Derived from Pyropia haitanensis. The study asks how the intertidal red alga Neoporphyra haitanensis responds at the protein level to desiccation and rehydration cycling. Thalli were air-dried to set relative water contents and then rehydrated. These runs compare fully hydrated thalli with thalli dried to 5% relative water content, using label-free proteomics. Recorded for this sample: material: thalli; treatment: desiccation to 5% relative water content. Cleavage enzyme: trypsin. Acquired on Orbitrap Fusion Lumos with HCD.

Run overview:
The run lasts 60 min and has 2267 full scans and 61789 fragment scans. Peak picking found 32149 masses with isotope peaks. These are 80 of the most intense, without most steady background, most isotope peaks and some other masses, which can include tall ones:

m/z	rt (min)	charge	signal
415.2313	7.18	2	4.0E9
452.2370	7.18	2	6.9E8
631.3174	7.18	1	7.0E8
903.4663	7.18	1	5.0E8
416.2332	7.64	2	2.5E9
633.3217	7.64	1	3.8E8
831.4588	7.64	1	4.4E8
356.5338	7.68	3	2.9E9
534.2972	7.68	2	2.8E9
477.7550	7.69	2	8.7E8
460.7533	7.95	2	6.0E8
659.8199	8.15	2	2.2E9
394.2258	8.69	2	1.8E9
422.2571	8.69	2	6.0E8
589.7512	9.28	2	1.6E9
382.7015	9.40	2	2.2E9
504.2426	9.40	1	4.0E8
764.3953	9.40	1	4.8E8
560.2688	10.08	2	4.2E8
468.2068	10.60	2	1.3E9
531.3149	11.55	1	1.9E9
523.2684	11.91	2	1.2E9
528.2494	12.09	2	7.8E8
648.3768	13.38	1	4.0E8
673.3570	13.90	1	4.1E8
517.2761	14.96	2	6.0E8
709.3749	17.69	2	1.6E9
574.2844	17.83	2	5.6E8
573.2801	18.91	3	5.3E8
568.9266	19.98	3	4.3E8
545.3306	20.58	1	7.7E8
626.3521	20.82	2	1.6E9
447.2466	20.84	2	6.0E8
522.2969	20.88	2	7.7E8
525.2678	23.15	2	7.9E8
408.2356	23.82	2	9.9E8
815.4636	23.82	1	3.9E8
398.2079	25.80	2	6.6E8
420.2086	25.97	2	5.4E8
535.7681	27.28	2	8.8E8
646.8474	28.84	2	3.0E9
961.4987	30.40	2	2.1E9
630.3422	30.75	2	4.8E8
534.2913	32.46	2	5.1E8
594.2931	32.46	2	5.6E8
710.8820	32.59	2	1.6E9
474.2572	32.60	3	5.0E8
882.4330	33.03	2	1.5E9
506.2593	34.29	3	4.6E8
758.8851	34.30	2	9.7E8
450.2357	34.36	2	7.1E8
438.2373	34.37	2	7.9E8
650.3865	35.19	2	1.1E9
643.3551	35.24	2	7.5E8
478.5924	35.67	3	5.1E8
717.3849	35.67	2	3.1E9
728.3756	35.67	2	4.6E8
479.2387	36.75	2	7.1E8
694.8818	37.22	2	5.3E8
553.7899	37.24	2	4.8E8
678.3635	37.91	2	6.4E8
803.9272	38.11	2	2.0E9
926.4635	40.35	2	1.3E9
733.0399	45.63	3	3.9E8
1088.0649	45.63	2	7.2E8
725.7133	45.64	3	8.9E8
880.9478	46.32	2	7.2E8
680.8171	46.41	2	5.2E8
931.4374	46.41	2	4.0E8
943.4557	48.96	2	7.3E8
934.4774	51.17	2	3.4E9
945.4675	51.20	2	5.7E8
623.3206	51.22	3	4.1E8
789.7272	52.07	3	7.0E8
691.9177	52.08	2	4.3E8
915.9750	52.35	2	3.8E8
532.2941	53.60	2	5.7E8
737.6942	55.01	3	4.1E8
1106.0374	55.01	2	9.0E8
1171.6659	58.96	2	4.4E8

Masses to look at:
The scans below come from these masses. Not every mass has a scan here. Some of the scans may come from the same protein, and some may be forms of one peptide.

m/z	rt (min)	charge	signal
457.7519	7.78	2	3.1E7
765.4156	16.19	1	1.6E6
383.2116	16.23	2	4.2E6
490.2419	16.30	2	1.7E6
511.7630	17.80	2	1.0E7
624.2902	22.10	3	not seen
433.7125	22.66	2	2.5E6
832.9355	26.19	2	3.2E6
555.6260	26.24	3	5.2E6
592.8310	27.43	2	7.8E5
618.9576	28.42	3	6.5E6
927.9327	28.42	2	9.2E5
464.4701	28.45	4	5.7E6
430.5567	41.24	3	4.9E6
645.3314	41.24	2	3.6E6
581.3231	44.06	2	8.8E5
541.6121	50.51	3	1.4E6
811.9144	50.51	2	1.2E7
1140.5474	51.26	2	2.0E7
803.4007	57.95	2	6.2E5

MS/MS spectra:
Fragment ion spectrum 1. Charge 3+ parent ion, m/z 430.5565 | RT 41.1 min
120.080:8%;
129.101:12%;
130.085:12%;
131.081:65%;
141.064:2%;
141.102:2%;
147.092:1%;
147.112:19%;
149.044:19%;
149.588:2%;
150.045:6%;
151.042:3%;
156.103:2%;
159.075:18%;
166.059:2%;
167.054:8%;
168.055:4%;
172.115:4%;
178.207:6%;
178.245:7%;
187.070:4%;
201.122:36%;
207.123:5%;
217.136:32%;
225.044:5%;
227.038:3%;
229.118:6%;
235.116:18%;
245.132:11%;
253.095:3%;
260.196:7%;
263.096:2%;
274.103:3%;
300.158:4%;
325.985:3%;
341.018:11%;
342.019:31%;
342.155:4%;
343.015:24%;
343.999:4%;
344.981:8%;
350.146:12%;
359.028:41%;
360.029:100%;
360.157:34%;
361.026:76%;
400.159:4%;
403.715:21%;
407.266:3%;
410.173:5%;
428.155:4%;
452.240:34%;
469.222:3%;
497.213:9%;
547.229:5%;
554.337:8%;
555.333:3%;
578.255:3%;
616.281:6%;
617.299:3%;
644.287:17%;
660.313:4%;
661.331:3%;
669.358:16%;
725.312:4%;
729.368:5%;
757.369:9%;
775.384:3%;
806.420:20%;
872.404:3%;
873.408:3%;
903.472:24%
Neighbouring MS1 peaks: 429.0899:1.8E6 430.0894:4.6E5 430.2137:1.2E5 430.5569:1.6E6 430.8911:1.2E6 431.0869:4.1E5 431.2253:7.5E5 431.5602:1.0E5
Fragment annotation:
* 131.081 = a2
* 452.240 = y7²⁺
* 903.472 = y7
* 403.715 = y6²⁺
* 806.420 = y6
* 147.112 = y1
* 159.075 = b2
* 644.287 = int. PHDFF
* 669.358 = y5
* 130.085 = y1-NH3
* 350.146 = int. PHD
* 129.101 = y1-H2O
* 757.369 = int. PHDFFL
* 497.213 = int. PHDF
* 120.080 = immonium F
* 554.337 = y4
* 260.196 = y2
* 547.229 = int. HDFF
* 410.173 = int. DFF
* 300.158 = int. ADL
* 400.159 = int. HDF
* 274.103 = b3
* 407.266 = y3
* 141.064 = b2-H2O
Likeliest peptide: SADLPHDFFLK
Assignment confidence: near certain
Protein: Uncharacterized protein (I4F81_006538, A0ACC3C123, Pyropia yezoensis)

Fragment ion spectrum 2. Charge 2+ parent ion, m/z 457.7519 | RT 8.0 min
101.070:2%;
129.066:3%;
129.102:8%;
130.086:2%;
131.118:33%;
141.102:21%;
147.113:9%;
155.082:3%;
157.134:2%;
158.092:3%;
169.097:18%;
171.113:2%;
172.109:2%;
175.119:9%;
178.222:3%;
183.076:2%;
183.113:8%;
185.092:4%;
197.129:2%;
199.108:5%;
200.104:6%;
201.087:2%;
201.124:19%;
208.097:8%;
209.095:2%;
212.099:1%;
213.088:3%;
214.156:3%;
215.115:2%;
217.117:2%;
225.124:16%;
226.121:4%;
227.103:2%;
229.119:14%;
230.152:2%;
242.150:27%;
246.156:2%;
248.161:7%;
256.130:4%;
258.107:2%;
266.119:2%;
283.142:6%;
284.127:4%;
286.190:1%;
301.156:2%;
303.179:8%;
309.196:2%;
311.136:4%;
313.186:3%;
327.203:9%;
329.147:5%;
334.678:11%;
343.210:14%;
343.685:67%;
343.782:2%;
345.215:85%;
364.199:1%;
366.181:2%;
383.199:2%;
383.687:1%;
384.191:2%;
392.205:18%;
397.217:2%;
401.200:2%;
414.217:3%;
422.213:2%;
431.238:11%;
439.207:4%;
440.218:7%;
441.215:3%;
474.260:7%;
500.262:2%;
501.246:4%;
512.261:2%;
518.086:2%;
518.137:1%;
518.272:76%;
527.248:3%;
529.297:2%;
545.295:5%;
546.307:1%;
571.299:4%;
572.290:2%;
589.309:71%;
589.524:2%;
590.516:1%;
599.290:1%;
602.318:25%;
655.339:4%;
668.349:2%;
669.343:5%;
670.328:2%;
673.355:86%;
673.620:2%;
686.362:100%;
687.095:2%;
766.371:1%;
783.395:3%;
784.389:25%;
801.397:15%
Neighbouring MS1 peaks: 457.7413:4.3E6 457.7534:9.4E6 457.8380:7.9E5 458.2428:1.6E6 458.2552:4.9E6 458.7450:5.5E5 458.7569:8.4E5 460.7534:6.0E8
Fragment annotation:
* 673.355 = y7
* 345.215 = y3
* 242.150 = b2
* 602.318 = y6
* 784.389 = y8-NH3
* 392.205 = y8-H2O²⁺
* 225.124 = b2-NH3
* 801.397 = y8
* 229.119 = y4-NH3²⁺
* 327.203 = y3-H2O
* 147.113 = y1
* 129.102 = y1-H2O
* 248.161 = y2
* 474.260 = y4
* 200.104 = int. AGA
* 329.147 = int. AGAE
* 545.295 = y5
* 655.339 = y7-H2O
* 313.186 = b3
* 214.156 = a2
* 783.395 = y8-H2O
* 101.070 = immonium Q
* 258.107 = int. GAE
* 230.152 = y2-H2O
* 130.086 = y1-NH3
Likeliest peptide: LQAGAEPTK
Assignment confidence: near certain
Protein: Uncharacterized protein (I4F81_006538, A0ACC3C123, Pyropia yezoensis)

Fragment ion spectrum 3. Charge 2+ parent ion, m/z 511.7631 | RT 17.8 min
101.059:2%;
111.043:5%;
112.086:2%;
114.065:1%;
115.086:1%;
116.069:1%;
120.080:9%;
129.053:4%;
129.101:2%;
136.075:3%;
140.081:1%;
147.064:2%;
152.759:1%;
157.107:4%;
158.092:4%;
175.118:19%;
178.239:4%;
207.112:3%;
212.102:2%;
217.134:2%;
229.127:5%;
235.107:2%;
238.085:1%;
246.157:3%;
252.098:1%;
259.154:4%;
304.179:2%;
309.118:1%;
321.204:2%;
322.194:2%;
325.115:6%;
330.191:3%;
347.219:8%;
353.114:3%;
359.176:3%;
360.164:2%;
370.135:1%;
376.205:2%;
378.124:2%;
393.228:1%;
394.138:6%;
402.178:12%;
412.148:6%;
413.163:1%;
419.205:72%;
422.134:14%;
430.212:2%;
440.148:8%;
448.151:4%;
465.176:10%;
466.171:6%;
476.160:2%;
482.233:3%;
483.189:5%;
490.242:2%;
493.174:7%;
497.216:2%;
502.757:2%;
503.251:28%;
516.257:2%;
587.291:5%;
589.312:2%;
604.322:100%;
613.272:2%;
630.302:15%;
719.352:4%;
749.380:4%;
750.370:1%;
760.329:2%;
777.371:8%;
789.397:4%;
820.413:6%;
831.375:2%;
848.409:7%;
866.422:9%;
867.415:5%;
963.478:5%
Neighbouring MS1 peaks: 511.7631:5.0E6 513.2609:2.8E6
Fragment annotation:
* 604.322 = y5
* 419.205 = b3
* 503.251 = precursor-NH3²⁺
* 175.118 = y1
* 630.302 = b5
* 402.178 = b3-NH3
* 120.080 = immonium F
* 866.422 = y7
* 777.371 = b6
* 848.409 = b7
* 820.413 = a7
* 587.291 = y5-NH3
* 229.127 = y2-NH3
* 158.092 = y1-NH3
* 719.352 = y6
* 749.380 = a6
* 246.157 = y2
* 359.176 = int. PNF
* 212.102 = int. PN
* 304.179 = b2
* 490.242 = y4-NH3
* 112.086 = immonium R-NH3
* 502.757 = precursor-H2O²⁺
* 430.212 = int. PNFA
* 613.272 = b5-NH3
* 831.375 = b7-NH3
* 516.257 = b4
* 393.228 = y3
Likeliest peptide: RFDPNFAR
Assignment confidence: near certain
Protein: Uncharacterized protein (I4F81_006538, A0ACC3C123, Pyropia yezoensis)

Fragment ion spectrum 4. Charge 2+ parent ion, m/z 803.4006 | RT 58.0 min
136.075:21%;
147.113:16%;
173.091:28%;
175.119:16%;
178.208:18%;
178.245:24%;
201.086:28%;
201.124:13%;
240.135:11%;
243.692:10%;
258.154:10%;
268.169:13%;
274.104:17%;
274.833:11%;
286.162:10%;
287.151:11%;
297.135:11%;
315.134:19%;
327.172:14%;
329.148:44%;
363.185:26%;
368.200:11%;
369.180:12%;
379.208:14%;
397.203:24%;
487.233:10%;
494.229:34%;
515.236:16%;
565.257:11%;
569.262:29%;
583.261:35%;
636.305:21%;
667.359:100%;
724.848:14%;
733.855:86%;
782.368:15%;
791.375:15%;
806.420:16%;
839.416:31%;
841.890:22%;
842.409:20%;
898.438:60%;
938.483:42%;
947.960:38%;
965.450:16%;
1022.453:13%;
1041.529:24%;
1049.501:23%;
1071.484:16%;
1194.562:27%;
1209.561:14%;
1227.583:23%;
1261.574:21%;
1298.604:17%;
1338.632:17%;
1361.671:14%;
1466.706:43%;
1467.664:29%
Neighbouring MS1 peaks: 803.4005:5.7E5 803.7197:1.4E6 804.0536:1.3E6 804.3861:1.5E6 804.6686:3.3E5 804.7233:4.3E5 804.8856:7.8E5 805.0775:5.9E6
Fragment annotation:
* 667.359 = y5
* 938.483 = y8
* 494.229 = b5-H2O
* 839.416 = y7
* 569.262 = b6
* 397.203 = b4
* 274.104 = int. TDG
* 175.119 = y1
* 806.420 = b9-H2O
* 782.368 = y6
* 268.169 = a3
* 369.180 = int. VGDP
Likeliest peptide: (-17.03)-QAITDGVVGDPFTFR
Assignment confidence: near certain
Protein: Uncharacterized protein (I4F81_006538, A0ACC3C123, Pyropia yezoensis)

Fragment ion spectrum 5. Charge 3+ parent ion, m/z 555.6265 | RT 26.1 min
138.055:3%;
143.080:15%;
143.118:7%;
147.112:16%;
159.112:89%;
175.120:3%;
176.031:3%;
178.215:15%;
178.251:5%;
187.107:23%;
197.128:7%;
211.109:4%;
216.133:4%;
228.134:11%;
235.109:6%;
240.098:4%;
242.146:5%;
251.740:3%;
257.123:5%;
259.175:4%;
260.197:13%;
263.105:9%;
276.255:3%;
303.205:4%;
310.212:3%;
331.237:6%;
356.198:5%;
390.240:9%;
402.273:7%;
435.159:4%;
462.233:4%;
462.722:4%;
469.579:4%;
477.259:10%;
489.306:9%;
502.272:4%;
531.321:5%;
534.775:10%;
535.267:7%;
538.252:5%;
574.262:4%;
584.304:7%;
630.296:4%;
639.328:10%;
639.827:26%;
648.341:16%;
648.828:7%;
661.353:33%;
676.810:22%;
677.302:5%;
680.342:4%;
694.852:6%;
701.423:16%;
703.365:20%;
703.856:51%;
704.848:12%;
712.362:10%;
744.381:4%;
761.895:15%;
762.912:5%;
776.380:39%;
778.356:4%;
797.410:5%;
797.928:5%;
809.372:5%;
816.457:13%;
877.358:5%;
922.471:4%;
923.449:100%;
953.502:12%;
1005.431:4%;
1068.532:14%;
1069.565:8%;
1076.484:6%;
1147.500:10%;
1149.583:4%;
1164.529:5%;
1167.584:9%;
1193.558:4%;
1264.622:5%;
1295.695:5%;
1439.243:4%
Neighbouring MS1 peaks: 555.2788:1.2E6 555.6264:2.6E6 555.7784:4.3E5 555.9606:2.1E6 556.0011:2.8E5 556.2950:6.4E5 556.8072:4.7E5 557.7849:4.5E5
Fragment annotation:
* 703.856 = y13-NH3²⁺
* 639.827 = y12-NH3²⁺
* 703.365 = y13-H2O²⁺
* 147.112 = y1
* 701.423 = y7
* 648.341 = y12²⁺
* 143.080 = b2
* 761.895 = y14²⁺
* 1068.532 = y10
* 816.457 = y8
* 260.197 = y2
* 953.502 = y9
* 712.362 = b7
* 477.259 = y9²⁺
* 534.775 = y10²⁺
* 639.328 = y12-H2O²⁺
* 1167.584 = y11
* 584.304 = y11²⁺
* 402.273 = y4
* 331.237 = y3
* 531.321 = y5
* 797.410 = y15²⁺
* 242.146 = b3
* 1149.583 = y11-H2O
Likeliest peptide: AAVQQVDHDGLEAALK
Assignment confidence: near certain
Protein: Uncharacterized protein (I4F81_003473, A0ACC3BSI3, Pyropia yezoensis)

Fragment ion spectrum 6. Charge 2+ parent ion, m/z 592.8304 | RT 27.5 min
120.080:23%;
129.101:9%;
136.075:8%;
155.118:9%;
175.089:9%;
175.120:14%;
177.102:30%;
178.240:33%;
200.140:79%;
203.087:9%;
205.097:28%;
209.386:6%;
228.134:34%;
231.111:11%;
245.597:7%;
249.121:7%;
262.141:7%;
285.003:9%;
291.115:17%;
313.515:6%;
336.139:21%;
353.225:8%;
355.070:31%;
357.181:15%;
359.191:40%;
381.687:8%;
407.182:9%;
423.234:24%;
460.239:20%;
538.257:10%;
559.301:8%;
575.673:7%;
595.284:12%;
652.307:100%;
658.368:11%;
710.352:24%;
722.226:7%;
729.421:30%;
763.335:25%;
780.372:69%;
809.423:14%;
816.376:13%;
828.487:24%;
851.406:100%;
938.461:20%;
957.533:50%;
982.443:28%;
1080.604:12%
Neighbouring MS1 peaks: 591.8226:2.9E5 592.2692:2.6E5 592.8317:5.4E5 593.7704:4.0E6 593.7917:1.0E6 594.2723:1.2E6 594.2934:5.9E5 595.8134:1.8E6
Fragment annotation:
* 200.140 = a2
* 957.533 = y9
* 359.191 = y3
* 228.134 = b2
* 729.421 = y7
* 828.487 = y8
* 460.239 = y4
* 357.181 = b3
* 658.368 = y6
* 129.101 = y1-H2O
* 559.301 = y5
* 262.141 = y2
Likeliest peptide: NIEVAVVTPDK
Assignment confidence: near certain
Protein: Uncharacterized protein (I4F81_009075, A0ACC3C9E3, Pyropia yezoensis)
Probable co-eluting peptide: GFMAQGGDFTR, 2+, precursor 593.77. Ions: y1 175.120, b2 205.097, b3 336.139, y3 423.234, y5 595.284, y6 652.307, y8 851.406, y9 982.443

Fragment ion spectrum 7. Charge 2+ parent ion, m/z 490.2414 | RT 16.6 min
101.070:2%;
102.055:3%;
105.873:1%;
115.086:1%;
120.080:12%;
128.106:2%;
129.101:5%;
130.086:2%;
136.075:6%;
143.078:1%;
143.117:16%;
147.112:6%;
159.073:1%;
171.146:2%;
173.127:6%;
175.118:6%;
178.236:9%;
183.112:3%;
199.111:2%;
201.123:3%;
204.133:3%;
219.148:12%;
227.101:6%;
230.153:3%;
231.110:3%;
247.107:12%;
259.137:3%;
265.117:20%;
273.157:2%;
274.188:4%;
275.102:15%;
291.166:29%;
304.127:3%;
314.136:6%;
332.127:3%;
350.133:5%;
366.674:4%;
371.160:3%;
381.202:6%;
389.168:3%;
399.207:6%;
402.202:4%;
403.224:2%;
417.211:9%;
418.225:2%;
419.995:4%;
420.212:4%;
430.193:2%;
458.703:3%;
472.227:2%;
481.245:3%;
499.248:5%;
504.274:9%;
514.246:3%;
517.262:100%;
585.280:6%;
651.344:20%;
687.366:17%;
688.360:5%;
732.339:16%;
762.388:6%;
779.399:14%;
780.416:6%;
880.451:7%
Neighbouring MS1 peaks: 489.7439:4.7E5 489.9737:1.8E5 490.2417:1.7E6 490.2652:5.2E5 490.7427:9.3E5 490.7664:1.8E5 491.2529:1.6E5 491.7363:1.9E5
Fragment annotation:
* 517.262 = y5
* 291.166 = y3
* 265.117 = a2
* 687.366 = y7
* 275.102 = b2-H2O
* 417.211 = y8-NH3²⁺
* 136.075 = immonium Y
* 227.101 = int. PE
* 147.112 = y1
* 314.136 = int. PES
* 499.248 = y5-H2O
* 350.133 = b3
* 129.101 = y1-H2O
* 402.202 = y4-H2O
* 420.212 = y4
* 204.133 = y2
* 259.137 = y5²⁺
* 102.055 = a1
* 332.127 = b3-H2O
* 130.086 = y1-NH3
* 273.157 = y3-H2O
Likeliest peptide: EYGIPESGK
Assignment confidence: near certain
Protein: Uncharacterized protein (I4F81_006538, A0ACC3C123, Pyropia yezoensis)

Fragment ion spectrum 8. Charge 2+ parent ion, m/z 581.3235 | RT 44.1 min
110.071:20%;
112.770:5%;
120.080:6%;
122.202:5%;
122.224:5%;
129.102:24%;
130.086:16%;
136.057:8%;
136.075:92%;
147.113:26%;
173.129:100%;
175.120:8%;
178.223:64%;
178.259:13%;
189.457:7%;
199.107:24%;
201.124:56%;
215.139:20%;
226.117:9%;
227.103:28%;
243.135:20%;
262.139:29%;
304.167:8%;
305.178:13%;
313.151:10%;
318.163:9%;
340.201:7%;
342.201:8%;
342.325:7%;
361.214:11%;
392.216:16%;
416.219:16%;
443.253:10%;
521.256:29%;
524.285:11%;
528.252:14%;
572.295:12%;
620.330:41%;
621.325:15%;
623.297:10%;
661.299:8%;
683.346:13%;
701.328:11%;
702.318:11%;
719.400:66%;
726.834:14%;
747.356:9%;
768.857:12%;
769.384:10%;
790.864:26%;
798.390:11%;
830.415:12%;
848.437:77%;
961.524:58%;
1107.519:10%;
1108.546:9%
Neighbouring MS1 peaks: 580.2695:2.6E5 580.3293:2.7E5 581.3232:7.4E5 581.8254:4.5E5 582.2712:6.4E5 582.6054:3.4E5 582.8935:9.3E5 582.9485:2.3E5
Fragment annotation:
* 173.129 = a2
* 848.437 = y8
* 719.400 = y7
* 961.524 = y9
* 201.124 = b2
* 620.330 = y6
* 521.256 = y5
* 147.113 = y1
* 129.102 = y1-H2O
* 243.135 = int. LE
* 215.139 = int. LE-CO
* 392.216 = y4
* 130.086 = y1-NH3
* 305.178 = y3
* 830.415 = y8-H2O
* 443.253 = b4
* 342.201 = int. LEV
Likeliest peptide: SLLEVVESSAK
Assignment confidence: near certain
Protein: Uncharacterized protein (I4F81_009075, A0ACC3C9E3, Pyropia yezoensis)

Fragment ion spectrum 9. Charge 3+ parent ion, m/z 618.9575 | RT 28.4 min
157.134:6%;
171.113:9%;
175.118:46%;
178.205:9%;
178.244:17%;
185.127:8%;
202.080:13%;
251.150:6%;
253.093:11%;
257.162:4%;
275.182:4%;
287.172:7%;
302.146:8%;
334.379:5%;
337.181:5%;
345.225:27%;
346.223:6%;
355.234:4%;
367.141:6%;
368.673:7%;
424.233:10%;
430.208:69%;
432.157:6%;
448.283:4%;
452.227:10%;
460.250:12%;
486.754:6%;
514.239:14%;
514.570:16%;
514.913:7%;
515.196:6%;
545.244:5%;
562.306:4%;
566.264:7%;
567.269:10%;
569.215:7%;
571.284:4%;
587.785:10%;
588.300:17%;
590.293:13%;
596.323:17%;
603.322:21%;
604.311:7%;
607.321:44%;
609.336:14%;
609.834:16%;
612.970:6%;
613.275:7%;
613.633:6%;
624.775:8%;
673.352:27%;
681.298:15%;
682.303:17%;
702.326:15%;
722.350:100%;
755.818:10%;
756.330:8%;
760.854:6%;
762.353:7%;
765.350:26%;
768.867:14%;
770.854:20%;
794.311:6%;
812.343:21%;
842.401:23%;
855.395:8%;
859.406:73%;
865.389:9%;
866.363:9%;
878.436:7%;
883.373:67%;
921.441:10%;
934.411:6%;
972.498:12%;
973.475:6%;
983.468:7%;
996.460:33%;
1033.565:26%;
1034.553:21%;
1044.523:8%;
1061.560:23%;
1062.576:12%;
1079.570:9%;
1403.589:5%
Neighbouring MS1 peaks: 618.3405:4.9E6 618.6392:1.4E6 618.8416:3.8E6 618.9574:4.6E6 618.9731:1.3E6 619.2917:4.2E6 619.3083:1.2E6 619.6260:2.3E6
Fragment annotation:
* 722.350 = y6
* 859.406 = y7
* 430.208 = y7²⁺
* 883.373 = b9
* 175.118 = y1
* 607.321 = y5
* 996.460 = b10
* 345.225 = y3
* 812.343 = b8
* 770.854 = y13²⁺
* 681.298 = b7
* 702.326 = y12²⁺
* 202.080 = b3
* 590.293 = y5-NH3
* 972.498 = y8
* 460.250 = y4
* 253.093 = int. HD
* 587.785 = y10²⁺
* 567.269 = b11²⁺
* 452.227 = b5
* 424.233 = a5
* 755.818 = b14²⁺
* 866.363 = b9-NH3
* 171.113 = int. GL
* 185.127 = int. AI
* 624.775 = b12²⁺
* 613.275 = precursor-NH3³⁺
* 762.353 = y13-NH3²⁺
* 566.264 = b6
* 251.150 = int. LH
* 432.157 = int. NDMA
* 486.754 = y8²⁺
* 157.134 = int. AI-CO
Likeliest peptide: SGGLHNDMAIHDFDVAR
Assignment confidence: near certain
Protein: Uncharacterized protein (I4F81_006538, A0ACC3C123, Pyropia yezoensis)

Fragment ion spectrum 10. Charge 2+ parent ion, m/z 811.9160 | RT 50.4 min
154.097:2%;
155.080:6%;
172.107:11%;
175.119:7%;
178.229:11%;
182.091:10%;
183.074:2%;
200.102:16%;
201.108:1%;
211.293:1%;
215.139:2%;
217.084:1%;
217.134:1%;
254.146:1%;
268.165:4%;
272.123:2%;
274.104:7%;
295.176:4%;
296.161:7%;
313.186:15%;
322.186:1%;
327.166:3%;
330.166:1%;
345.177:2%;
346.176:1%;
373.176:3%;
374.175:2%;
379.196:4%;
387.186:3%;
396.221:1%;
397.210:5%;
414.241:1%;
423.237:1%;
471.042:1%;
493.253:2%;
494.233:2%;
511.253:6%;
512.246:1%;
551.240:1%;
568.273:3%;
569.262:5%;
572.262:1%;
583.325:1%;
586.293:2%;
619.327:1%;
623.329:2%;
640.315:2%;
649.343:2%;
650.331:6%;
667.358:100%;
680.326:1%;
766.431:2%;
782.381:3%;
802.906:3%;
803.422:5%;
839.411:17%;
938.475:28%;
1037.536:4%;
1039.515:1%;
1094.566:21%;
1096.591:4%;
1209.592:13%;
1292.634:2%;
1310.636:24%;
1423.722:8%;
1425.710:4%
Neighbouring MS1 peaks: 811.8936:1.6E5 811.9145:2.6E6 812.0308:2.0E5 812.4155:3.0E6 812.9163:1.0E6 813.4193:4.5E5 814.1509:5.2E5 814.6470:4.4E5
Against scan 4, the neutral mass is about 17.03 Da heavier. Shared peaks include scan 4's y1, y5, y6, y7 and y8. Shifted by that mass: scan 4's b4 to 414.241, b6 to 586.293.
Fragment annotation:
* 667.358 = y5
* 938.475 = y8
* 1310.636 = y12
* 1094.566 = y10
* 839.411 = y7
* 200.102 = b2
* 313.186 = b3
* 1209.592 = y11
* 172.107 = a2
* 182.091 = b2-H2O
* 1423.722 = y13
* 296.161 = b3-NH3
* 175.119 = y1
* 274.104 = int. TDG
* 650.331 = y5-NH3
* 511.253 = b5-H2O
* 569.262 = b6-NH3
* 397.210 = b4-NH3
* 1037.536 = y9
* 295.176 = b3-H2O
* 782.381 = y6
* 568.273 = b6-H2O
* 802.906 = precursor-H2O²⁺
* 387.186 = int. ITDG
* 1292.634 = y12-H2O
* 272.123 = int. DGV
* 215.139 = int. IT
* 649.343 = y5-H2O
* 586.293 = b6
* 183.074 = b2-NH3
* 330.166 = int. ITD
* 423.237 = y3
* 322.186 = y2
* 346.176 = int. PFT
* 414.241 = b4
* 217.084 = int. TD
* 396.221 = b4-H2O
Likeliest peptide: QAITDGVVGDPFTFR
Assignment confidence: near certain
Protein: Uncharacterized protein (I4F81_006538, A0ACC3C123, Pyropia yezoensis)

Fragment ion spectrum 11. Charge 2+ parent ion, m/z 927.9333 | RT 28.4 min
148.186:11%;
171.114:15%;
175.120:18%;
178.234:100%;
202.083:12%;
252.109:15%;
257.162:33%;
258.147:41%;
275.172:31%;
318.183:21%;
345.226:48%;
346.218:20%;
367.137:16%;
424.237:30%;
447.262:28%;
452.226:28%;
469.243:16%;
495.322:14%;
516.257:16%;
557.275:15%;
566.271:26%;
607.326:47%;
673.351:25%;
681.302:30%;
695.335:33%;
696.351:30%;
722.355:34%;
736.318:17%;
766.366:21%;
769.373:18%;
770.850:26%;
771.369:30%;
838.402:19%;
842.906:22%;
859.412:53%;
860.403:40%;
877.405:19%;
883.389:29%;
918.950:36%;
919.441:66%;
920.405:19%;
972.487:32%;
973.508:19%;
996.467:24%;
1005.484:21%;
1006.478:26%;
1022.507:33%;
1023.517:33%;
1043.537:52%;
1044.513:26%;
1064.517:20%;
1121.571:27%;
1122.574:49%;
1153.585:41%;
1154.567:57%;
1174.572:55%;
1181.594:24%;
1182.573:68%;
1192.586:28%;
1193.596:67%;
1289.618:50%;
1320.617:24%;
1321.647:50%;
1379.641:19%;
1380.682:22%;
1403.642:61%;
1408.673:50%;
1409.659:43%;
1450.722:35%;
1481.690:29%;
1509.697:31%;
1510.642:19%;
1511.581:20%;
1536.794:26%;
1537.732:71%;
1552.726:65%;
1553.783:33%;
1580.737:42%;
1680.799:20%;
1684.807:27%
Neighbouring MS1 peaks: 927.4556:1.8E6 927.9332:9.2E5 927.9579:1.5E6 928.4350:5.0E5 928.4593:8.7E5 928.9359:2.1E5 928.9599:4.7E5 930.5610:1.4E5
Same neutral mass as scan 9, in a different charge state and at about the same time. Recurring here: scan 9's b10, y1, y3, y5, y6, y7, y8 and y13²⁺.
Fragment annotation:
* 919.441 = precursor-NH3²⁺
* 1403.642 = y12
* 1174.572 = y10
* 859.412 = y7
* 1043.537 = y9
* 1289.618 = y11
* 345.226 = y3
* 607.326 = y5
* 918.950 = precursor-H2O²⁺
* 722.355 = y6
* 972.487 = y8
* 681.302 = b7
* 883.389 = b9
* 452.226 = b5
* 770.850 = y13²⁺
* 566.271 = b6
* 996.467 = b10
* 1510.642 = b14
* 175.120 = y1
* 367.137 = int. HND
* 202.083 = b3
Likeliest peptide: SGGLHNDMAIHDFDVAR
Assignment confidence: near certain
Protein: Uncharacterized protein (I4F81_006538, A0ACC3C123, Pyropia yezoensis)

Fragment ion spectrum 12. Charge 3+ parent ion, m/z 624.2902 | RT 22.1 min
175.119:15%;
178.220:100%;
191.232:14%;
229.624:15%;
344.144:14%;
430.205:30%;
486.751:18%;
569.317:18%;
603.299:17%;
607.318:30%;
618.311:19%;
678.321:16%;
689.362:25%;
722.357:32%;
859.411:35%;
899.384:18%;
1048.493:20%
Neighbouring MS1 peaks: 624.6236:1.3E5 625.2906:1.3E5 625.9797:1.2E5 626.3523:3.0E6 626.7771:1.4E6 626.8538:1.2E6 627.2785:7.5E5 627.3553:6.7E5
Compared with scan 11, the neutral mass is about 16.00 Da heavier. Shared peaks include that scan's y1, y5, y6 and y7. Moved by the same mass: scan 11's b9 to 899.384.
Fragment annotation:
* 859.411 = y7
* 722.357 = y6
* 430.205 = y7²⁺
* 607.318 = y5
* 486.751 = y8²⁺
* 899.384 = b9
* 175.119 = y1
Likeliest peptide: SGGLHNDM(+15.99)AIHDFDVAR
Assignment confidence: very likely
Protein: Uncharacterized protein (I4F81_006538, A0ACC3C123, Pyropia yezoensis)

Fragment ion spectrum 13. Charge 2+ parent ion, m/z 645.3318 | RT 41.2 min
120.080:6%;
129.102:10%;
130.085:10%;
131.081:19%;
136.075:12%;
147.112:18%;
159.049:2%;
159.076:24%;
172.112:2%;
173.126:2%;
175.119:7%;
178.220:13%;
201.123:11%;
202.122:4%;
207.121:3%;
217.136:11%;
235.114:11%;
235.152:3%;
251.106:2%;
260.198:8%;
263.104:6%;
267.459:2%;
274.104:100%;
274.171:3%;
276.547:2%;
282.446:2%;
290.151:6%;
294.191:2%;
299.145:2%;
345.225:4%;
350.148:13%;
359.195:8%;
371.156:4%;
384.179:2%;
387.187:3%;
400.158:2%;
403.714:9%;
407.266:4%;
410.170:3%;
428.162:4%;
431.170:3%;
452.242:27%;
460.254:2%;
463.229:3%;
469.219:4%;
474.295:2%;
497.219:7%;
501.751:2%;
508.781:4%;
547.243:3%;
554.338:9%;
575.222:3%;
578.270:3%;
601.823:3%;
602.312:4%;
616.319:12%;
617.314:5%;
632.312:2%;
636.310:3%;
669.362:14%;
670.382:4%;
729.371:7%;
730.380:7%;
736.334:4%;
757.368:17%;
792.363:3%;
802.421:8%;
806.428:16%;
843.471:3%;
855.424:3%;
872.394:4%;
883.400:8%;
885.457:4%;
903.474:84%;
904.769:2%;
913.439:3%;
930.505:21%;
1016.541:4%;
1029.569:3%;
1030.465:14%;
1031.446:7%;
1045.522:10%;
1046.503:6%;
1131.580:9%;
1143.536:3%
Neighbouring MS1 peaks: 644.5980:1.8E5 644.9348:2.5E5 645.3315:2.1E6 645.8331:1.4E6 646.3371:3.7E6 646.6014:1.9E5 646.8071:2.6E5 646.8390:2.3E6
The same neutral mass as scan 1, at another charge and at about the same time. Recurring here: scan 1's y2, y3, y4, y5, y6, y6²⁺, y7 and y7²⁺.
Fragment annotation:
* 274.104 = b3
* 903.474 = y7
* 452.242 = y7²⁺
* 159.076 = b2
* 131.081 = a2
* 147.112 = y1
* 757.368 = int. PHDFFL
* 806.428 = y6
* 1030.465 = b9
* 669.362 = y5
* 350.148 = int. PHD
* 130.085 = y1-NH3
* 129.102 = y1-H2O
* 1131.580 = y9
* 554.338 = y4
* 403.714 = y6²⁺
* 359.195 = a4
* 260.198 = y2
* 883.400 = b8
* 497.219 = int. PHDF
* 120.080 = immonium F
* 263.104 = int. DF
* 508.781 = y8²⁺
* 1016.541 = y8
* 736.334 = b7
* 885.457 = y7-H2O
* 407.266 = y3
* 1143.536 = b10
* 410.170 = int. DFF
* 601.823 = y10²⁺
* 463.229 = int. DLPH
* 387.187 = b4
Likeliest peptide: SADLPHDFFLK
Assignment confidence: near certain
Protein: Uncharacterized protein (I4F81_006538, A0ACC3C123, Pyropia yezoensis)

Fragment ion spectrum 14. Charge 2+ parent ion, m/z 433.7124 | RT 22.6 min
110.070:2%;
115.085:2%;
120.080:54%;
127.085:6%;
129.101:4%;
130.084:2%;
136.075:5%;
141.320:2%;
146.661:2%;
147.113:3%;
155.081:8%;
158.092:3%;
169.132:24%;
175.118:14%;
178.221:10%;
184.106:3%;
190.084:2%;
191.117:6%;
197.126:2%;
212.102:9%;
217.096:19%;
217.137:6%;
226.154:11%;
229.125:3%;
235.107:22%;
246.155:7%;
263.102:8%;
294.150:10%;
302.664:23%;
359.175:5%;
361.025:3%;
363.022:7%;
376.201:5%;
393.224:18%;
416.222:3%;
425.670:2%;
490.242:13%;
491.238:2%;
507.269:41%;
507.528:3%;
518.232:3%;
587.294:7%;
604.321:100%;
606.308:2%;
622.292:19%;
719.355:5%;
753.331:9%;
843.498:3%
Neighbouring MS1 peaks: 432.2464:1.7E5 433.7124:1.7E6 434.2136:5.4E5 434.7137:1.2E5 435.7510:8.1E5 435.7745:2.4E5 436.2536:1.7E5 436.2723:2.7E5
Relative to scan 3, this peptide measures about 156.10 Da lighter. Shared peaks include that scan's y1, y2, y3, y5 and y6. Shifted by that mass: that scan's b3 to 263.102 (b2 here).
Fragment annotation:
* 604.321 = y5
* 120.080 = immonium F
* 507.269 = y4
* 302.664 = y5²⁺
* 235.107 = a2
* 393.224 = y3
* 175.118 = y1
* 490.242 = y4-NH3
* 294.150 = y5-NH3²⁺
* 212.102 = int. PN
* 263.102 = b2
* 587.294 = y5-NH3
* 246.155 = y2
* 376.201 = y3-NH3
* 719.355 = y6
* 158.092 = y1-NH3
* 184.106 = int. PN-CO
Likeliest peptide: FDPNFAR
Assignment confidence: near certain
Protein: Uncharacterized protein (I4F81_006538, A0ACC3C123, Pyropia yezoensis)

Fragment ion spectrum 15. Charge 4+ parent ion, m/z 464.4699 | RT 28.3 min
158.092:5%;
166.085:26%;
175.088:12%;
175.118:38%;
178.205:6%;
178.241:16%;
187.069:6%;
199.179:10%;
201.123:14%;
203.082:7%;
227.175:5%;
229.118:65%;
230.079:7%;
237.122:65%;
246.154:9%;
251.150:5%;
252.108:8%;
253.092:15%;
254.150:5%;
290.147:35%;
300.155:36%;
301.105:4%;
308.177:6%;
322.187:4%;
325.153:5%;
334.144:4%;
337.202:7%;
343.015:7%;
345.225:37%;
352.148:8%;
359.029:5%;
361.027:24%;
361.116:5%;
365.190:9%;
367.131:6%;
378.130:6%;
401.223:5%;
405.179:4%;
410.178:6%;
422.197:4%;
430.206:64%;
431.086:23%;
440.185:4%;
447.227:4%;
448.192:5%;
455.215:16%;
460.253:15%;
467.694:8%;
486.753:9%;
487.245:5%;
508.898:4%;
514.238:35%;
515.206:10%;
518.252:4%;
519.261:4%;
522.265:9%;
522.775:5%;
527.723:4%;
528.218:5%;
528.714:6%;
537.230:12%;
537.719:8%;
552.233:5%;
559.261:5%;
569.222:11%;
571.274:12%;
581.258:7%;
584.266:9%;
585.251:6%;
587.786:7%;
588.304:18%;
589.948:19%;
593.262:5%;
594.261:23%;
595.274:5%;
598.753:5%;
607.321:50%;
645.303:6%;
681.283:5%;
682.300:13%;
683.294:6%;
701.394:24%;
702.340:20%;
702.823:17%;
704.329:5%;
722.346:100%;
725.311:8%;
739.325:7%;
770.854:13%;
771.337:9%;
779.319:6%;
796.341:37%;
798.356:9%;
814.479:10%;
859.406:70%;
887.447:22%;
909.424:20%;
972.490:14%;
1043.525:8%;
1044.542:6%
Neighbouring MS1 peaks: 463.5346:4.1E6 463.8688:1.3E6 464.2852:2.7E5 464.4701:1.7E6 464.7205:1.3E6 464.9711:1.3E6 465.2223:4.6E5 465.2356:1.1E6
The same neutral mass as scan 9, in a different charge state and at about the same time. Recurring here: that scan's y5, y6, y7, y7²⁺, y8, y8²⁺, y10²⁺ and y13²⁺.
Fragment annotation:
* 722.346 = y6
* 859.406 = y7
* 430.206 = y7²⁺
* 607.321 = y5
* 175.118 = y1
* 796.341 = b15-H2O²⁺
* 345.225 = y3
* 514.238 = y13³⁺
* 589.948 = y16³⁺
* 460.253 = y4
* 972.490 = y8
* 770.854 = y13²⁺
* 537.230 = b15³⁺
* 486.753 = y8²⁺
* 246.154 = y2
* 522.265 = y9²⁺
* 1043.525 = y9
* 587.786 = y10²⁺
* 645.303 = y11²⁺
* 378.130 = int. DFD
* 704.329 = y6-H2O
* 681.283 = b7
* 361.116 = int. NDM
* 158.092 = y1-NH3
* 322.187 = int. AIH
Likeliest peptide: SGGLHNDMAIHDFDVAR
Assignment confidence: near certain
Protein: Uncharacterized protein (I4F81_006538, A0ACC3C123, Pyropia yezoensis)

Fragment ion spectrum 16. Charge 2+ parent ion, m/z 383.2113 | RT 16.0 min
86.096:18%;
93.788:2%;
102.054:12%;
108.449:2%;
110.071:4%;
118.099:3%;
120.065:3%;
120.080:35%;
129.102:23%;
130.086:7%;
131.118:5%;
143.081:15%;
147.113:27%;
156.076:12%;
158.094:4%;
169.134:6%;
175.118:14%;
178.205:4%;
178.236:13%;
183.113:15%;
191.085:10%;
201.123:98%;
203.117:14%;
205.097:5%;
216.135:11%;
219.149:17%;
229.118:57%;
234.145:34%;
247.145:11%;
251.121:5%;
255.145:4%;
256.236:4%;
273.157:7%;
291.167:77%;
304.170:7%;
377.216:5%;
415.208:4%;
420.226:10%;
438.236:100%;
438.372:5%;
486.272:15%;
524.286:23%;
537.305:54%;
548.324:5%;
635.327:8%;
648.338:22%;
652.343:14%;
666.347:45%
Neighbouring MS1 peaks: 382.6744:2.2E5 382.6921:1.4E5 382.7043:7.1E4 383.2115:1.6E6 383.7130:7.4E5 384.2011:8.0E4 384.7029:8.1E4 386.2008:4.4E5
Fragment annotation:
* 438.236 = y4
* 201.123 = a2
* 291.167 = y3
* 229.118 = b2
* 537.305 = y5
* 666.347 = y6
* 120.080 = immonium F
* 234.145 = y2
* 147.113 = y1
* 129.102 = y1-H2O
* 648.338 = y6-H2O
* 219.149 = int. VF-CO
* 102.054 = immonium E
* 247.145 = int. VF
* 216.135 = y2-H2O
* 420.226 = y4-H2O
* 273.157 = y3-H2O
* 130.086 = y1-NH3
* 205.097 = int. FG
Likeliest peptide: VEVFGSK
Assignment confidence: near certain
Protein: Uncharacterized protein (I4F81_006538, A0ACC3C123, Pyropia yezoensis)

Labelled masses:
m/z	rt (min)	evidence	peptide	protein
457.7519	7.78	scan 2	LQAGAEPTK	Uncharacterized protein (A0ACC3C123)
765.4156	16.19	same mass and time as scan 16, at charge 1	VEVFGSK	Uncharacterized protein (A0ACC3C123)
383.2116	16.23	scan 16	VEVFGSK	Uncharacterized protein (A0ACC3C123)
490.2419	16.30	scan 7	EYGIPESGK	Uncharacterized protein (A0ACC3C123)
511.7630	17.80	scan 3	RFDPNFAR	Uncharacterized protein (A0ACC3C123)
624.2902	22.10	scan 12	SGGLHNDM(+15.99)AIHDFDVAR	Uncharacterized protein (A0ACC3C123)
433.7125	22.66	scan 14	FDPNFAR	Uncharacterized protein (A0ACC3C123)
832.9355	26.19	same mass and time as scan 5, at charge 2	AAVQQVDHDGLEAALK	Uncharacterized protein (A0ACC3BSI3)
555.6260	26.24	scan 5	AAVQQVDHDGLEAALK	Uncharacterized protein (A0ACC3BSI3)
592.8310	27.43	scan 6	NIEVAVVTPDK	Uncharacterized protein (A0ACC3C9E3)
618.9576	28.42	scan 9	SGGLHNDMAIHDFDVAR	Uncharacterized protein (A0ACC3C123)
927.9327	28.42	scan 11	SGGLHNDMAIHDFDVAR	Uncharacterized protein (A0ACC3C123)
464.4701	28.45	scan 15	SGGLHNDMAIHDFDVAR	Uncharacterized protein (A0ACC3C123)
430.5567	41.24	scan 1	SADLPHDFFLK	Uncharacterized protein (A0ACC3C123)
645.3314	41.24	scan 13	SADLPHDFFLK	Uncharacterized protein (A0ACC3C123)
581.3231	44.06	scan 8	SLLEVVESSAK	Uncharacterized protein (A0ACC3C9E3)
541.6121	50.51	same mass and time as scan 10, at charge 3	QAITDGVVGDPFTFR	Uncharacterized protein (A0ACC3C123)
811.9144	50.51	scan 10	QAITDGVVGDPFTFR	Uncharacterized protein (A0ACC3C123)
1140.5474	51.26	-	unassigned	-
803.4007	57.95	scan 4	(-17.03)-QAITDGVVGDPFTFR	Uncharacterized protein (A0ACC3C123)

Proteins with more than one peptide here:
- Scans 1, 2, 3, 4, 7, 9, 10, 11, 12, 13, 14, 15 and 16: 8 peptides of Uncharacterized protein (I4F81_006538, A0ACC3C123, Pyropia yezoensis). These scans cover residues 42-50, 71-79, 150-157, 160-174, 191-207, 267-273 and 296-306 of its 363 residues.
- Scans 6 and 8: 2 peptides of Uncharacterized protein (I4F81_009075, A0ACC3C9E3, Pyropia yezoensis). These scans cover residues 205-226 of its 280 residues.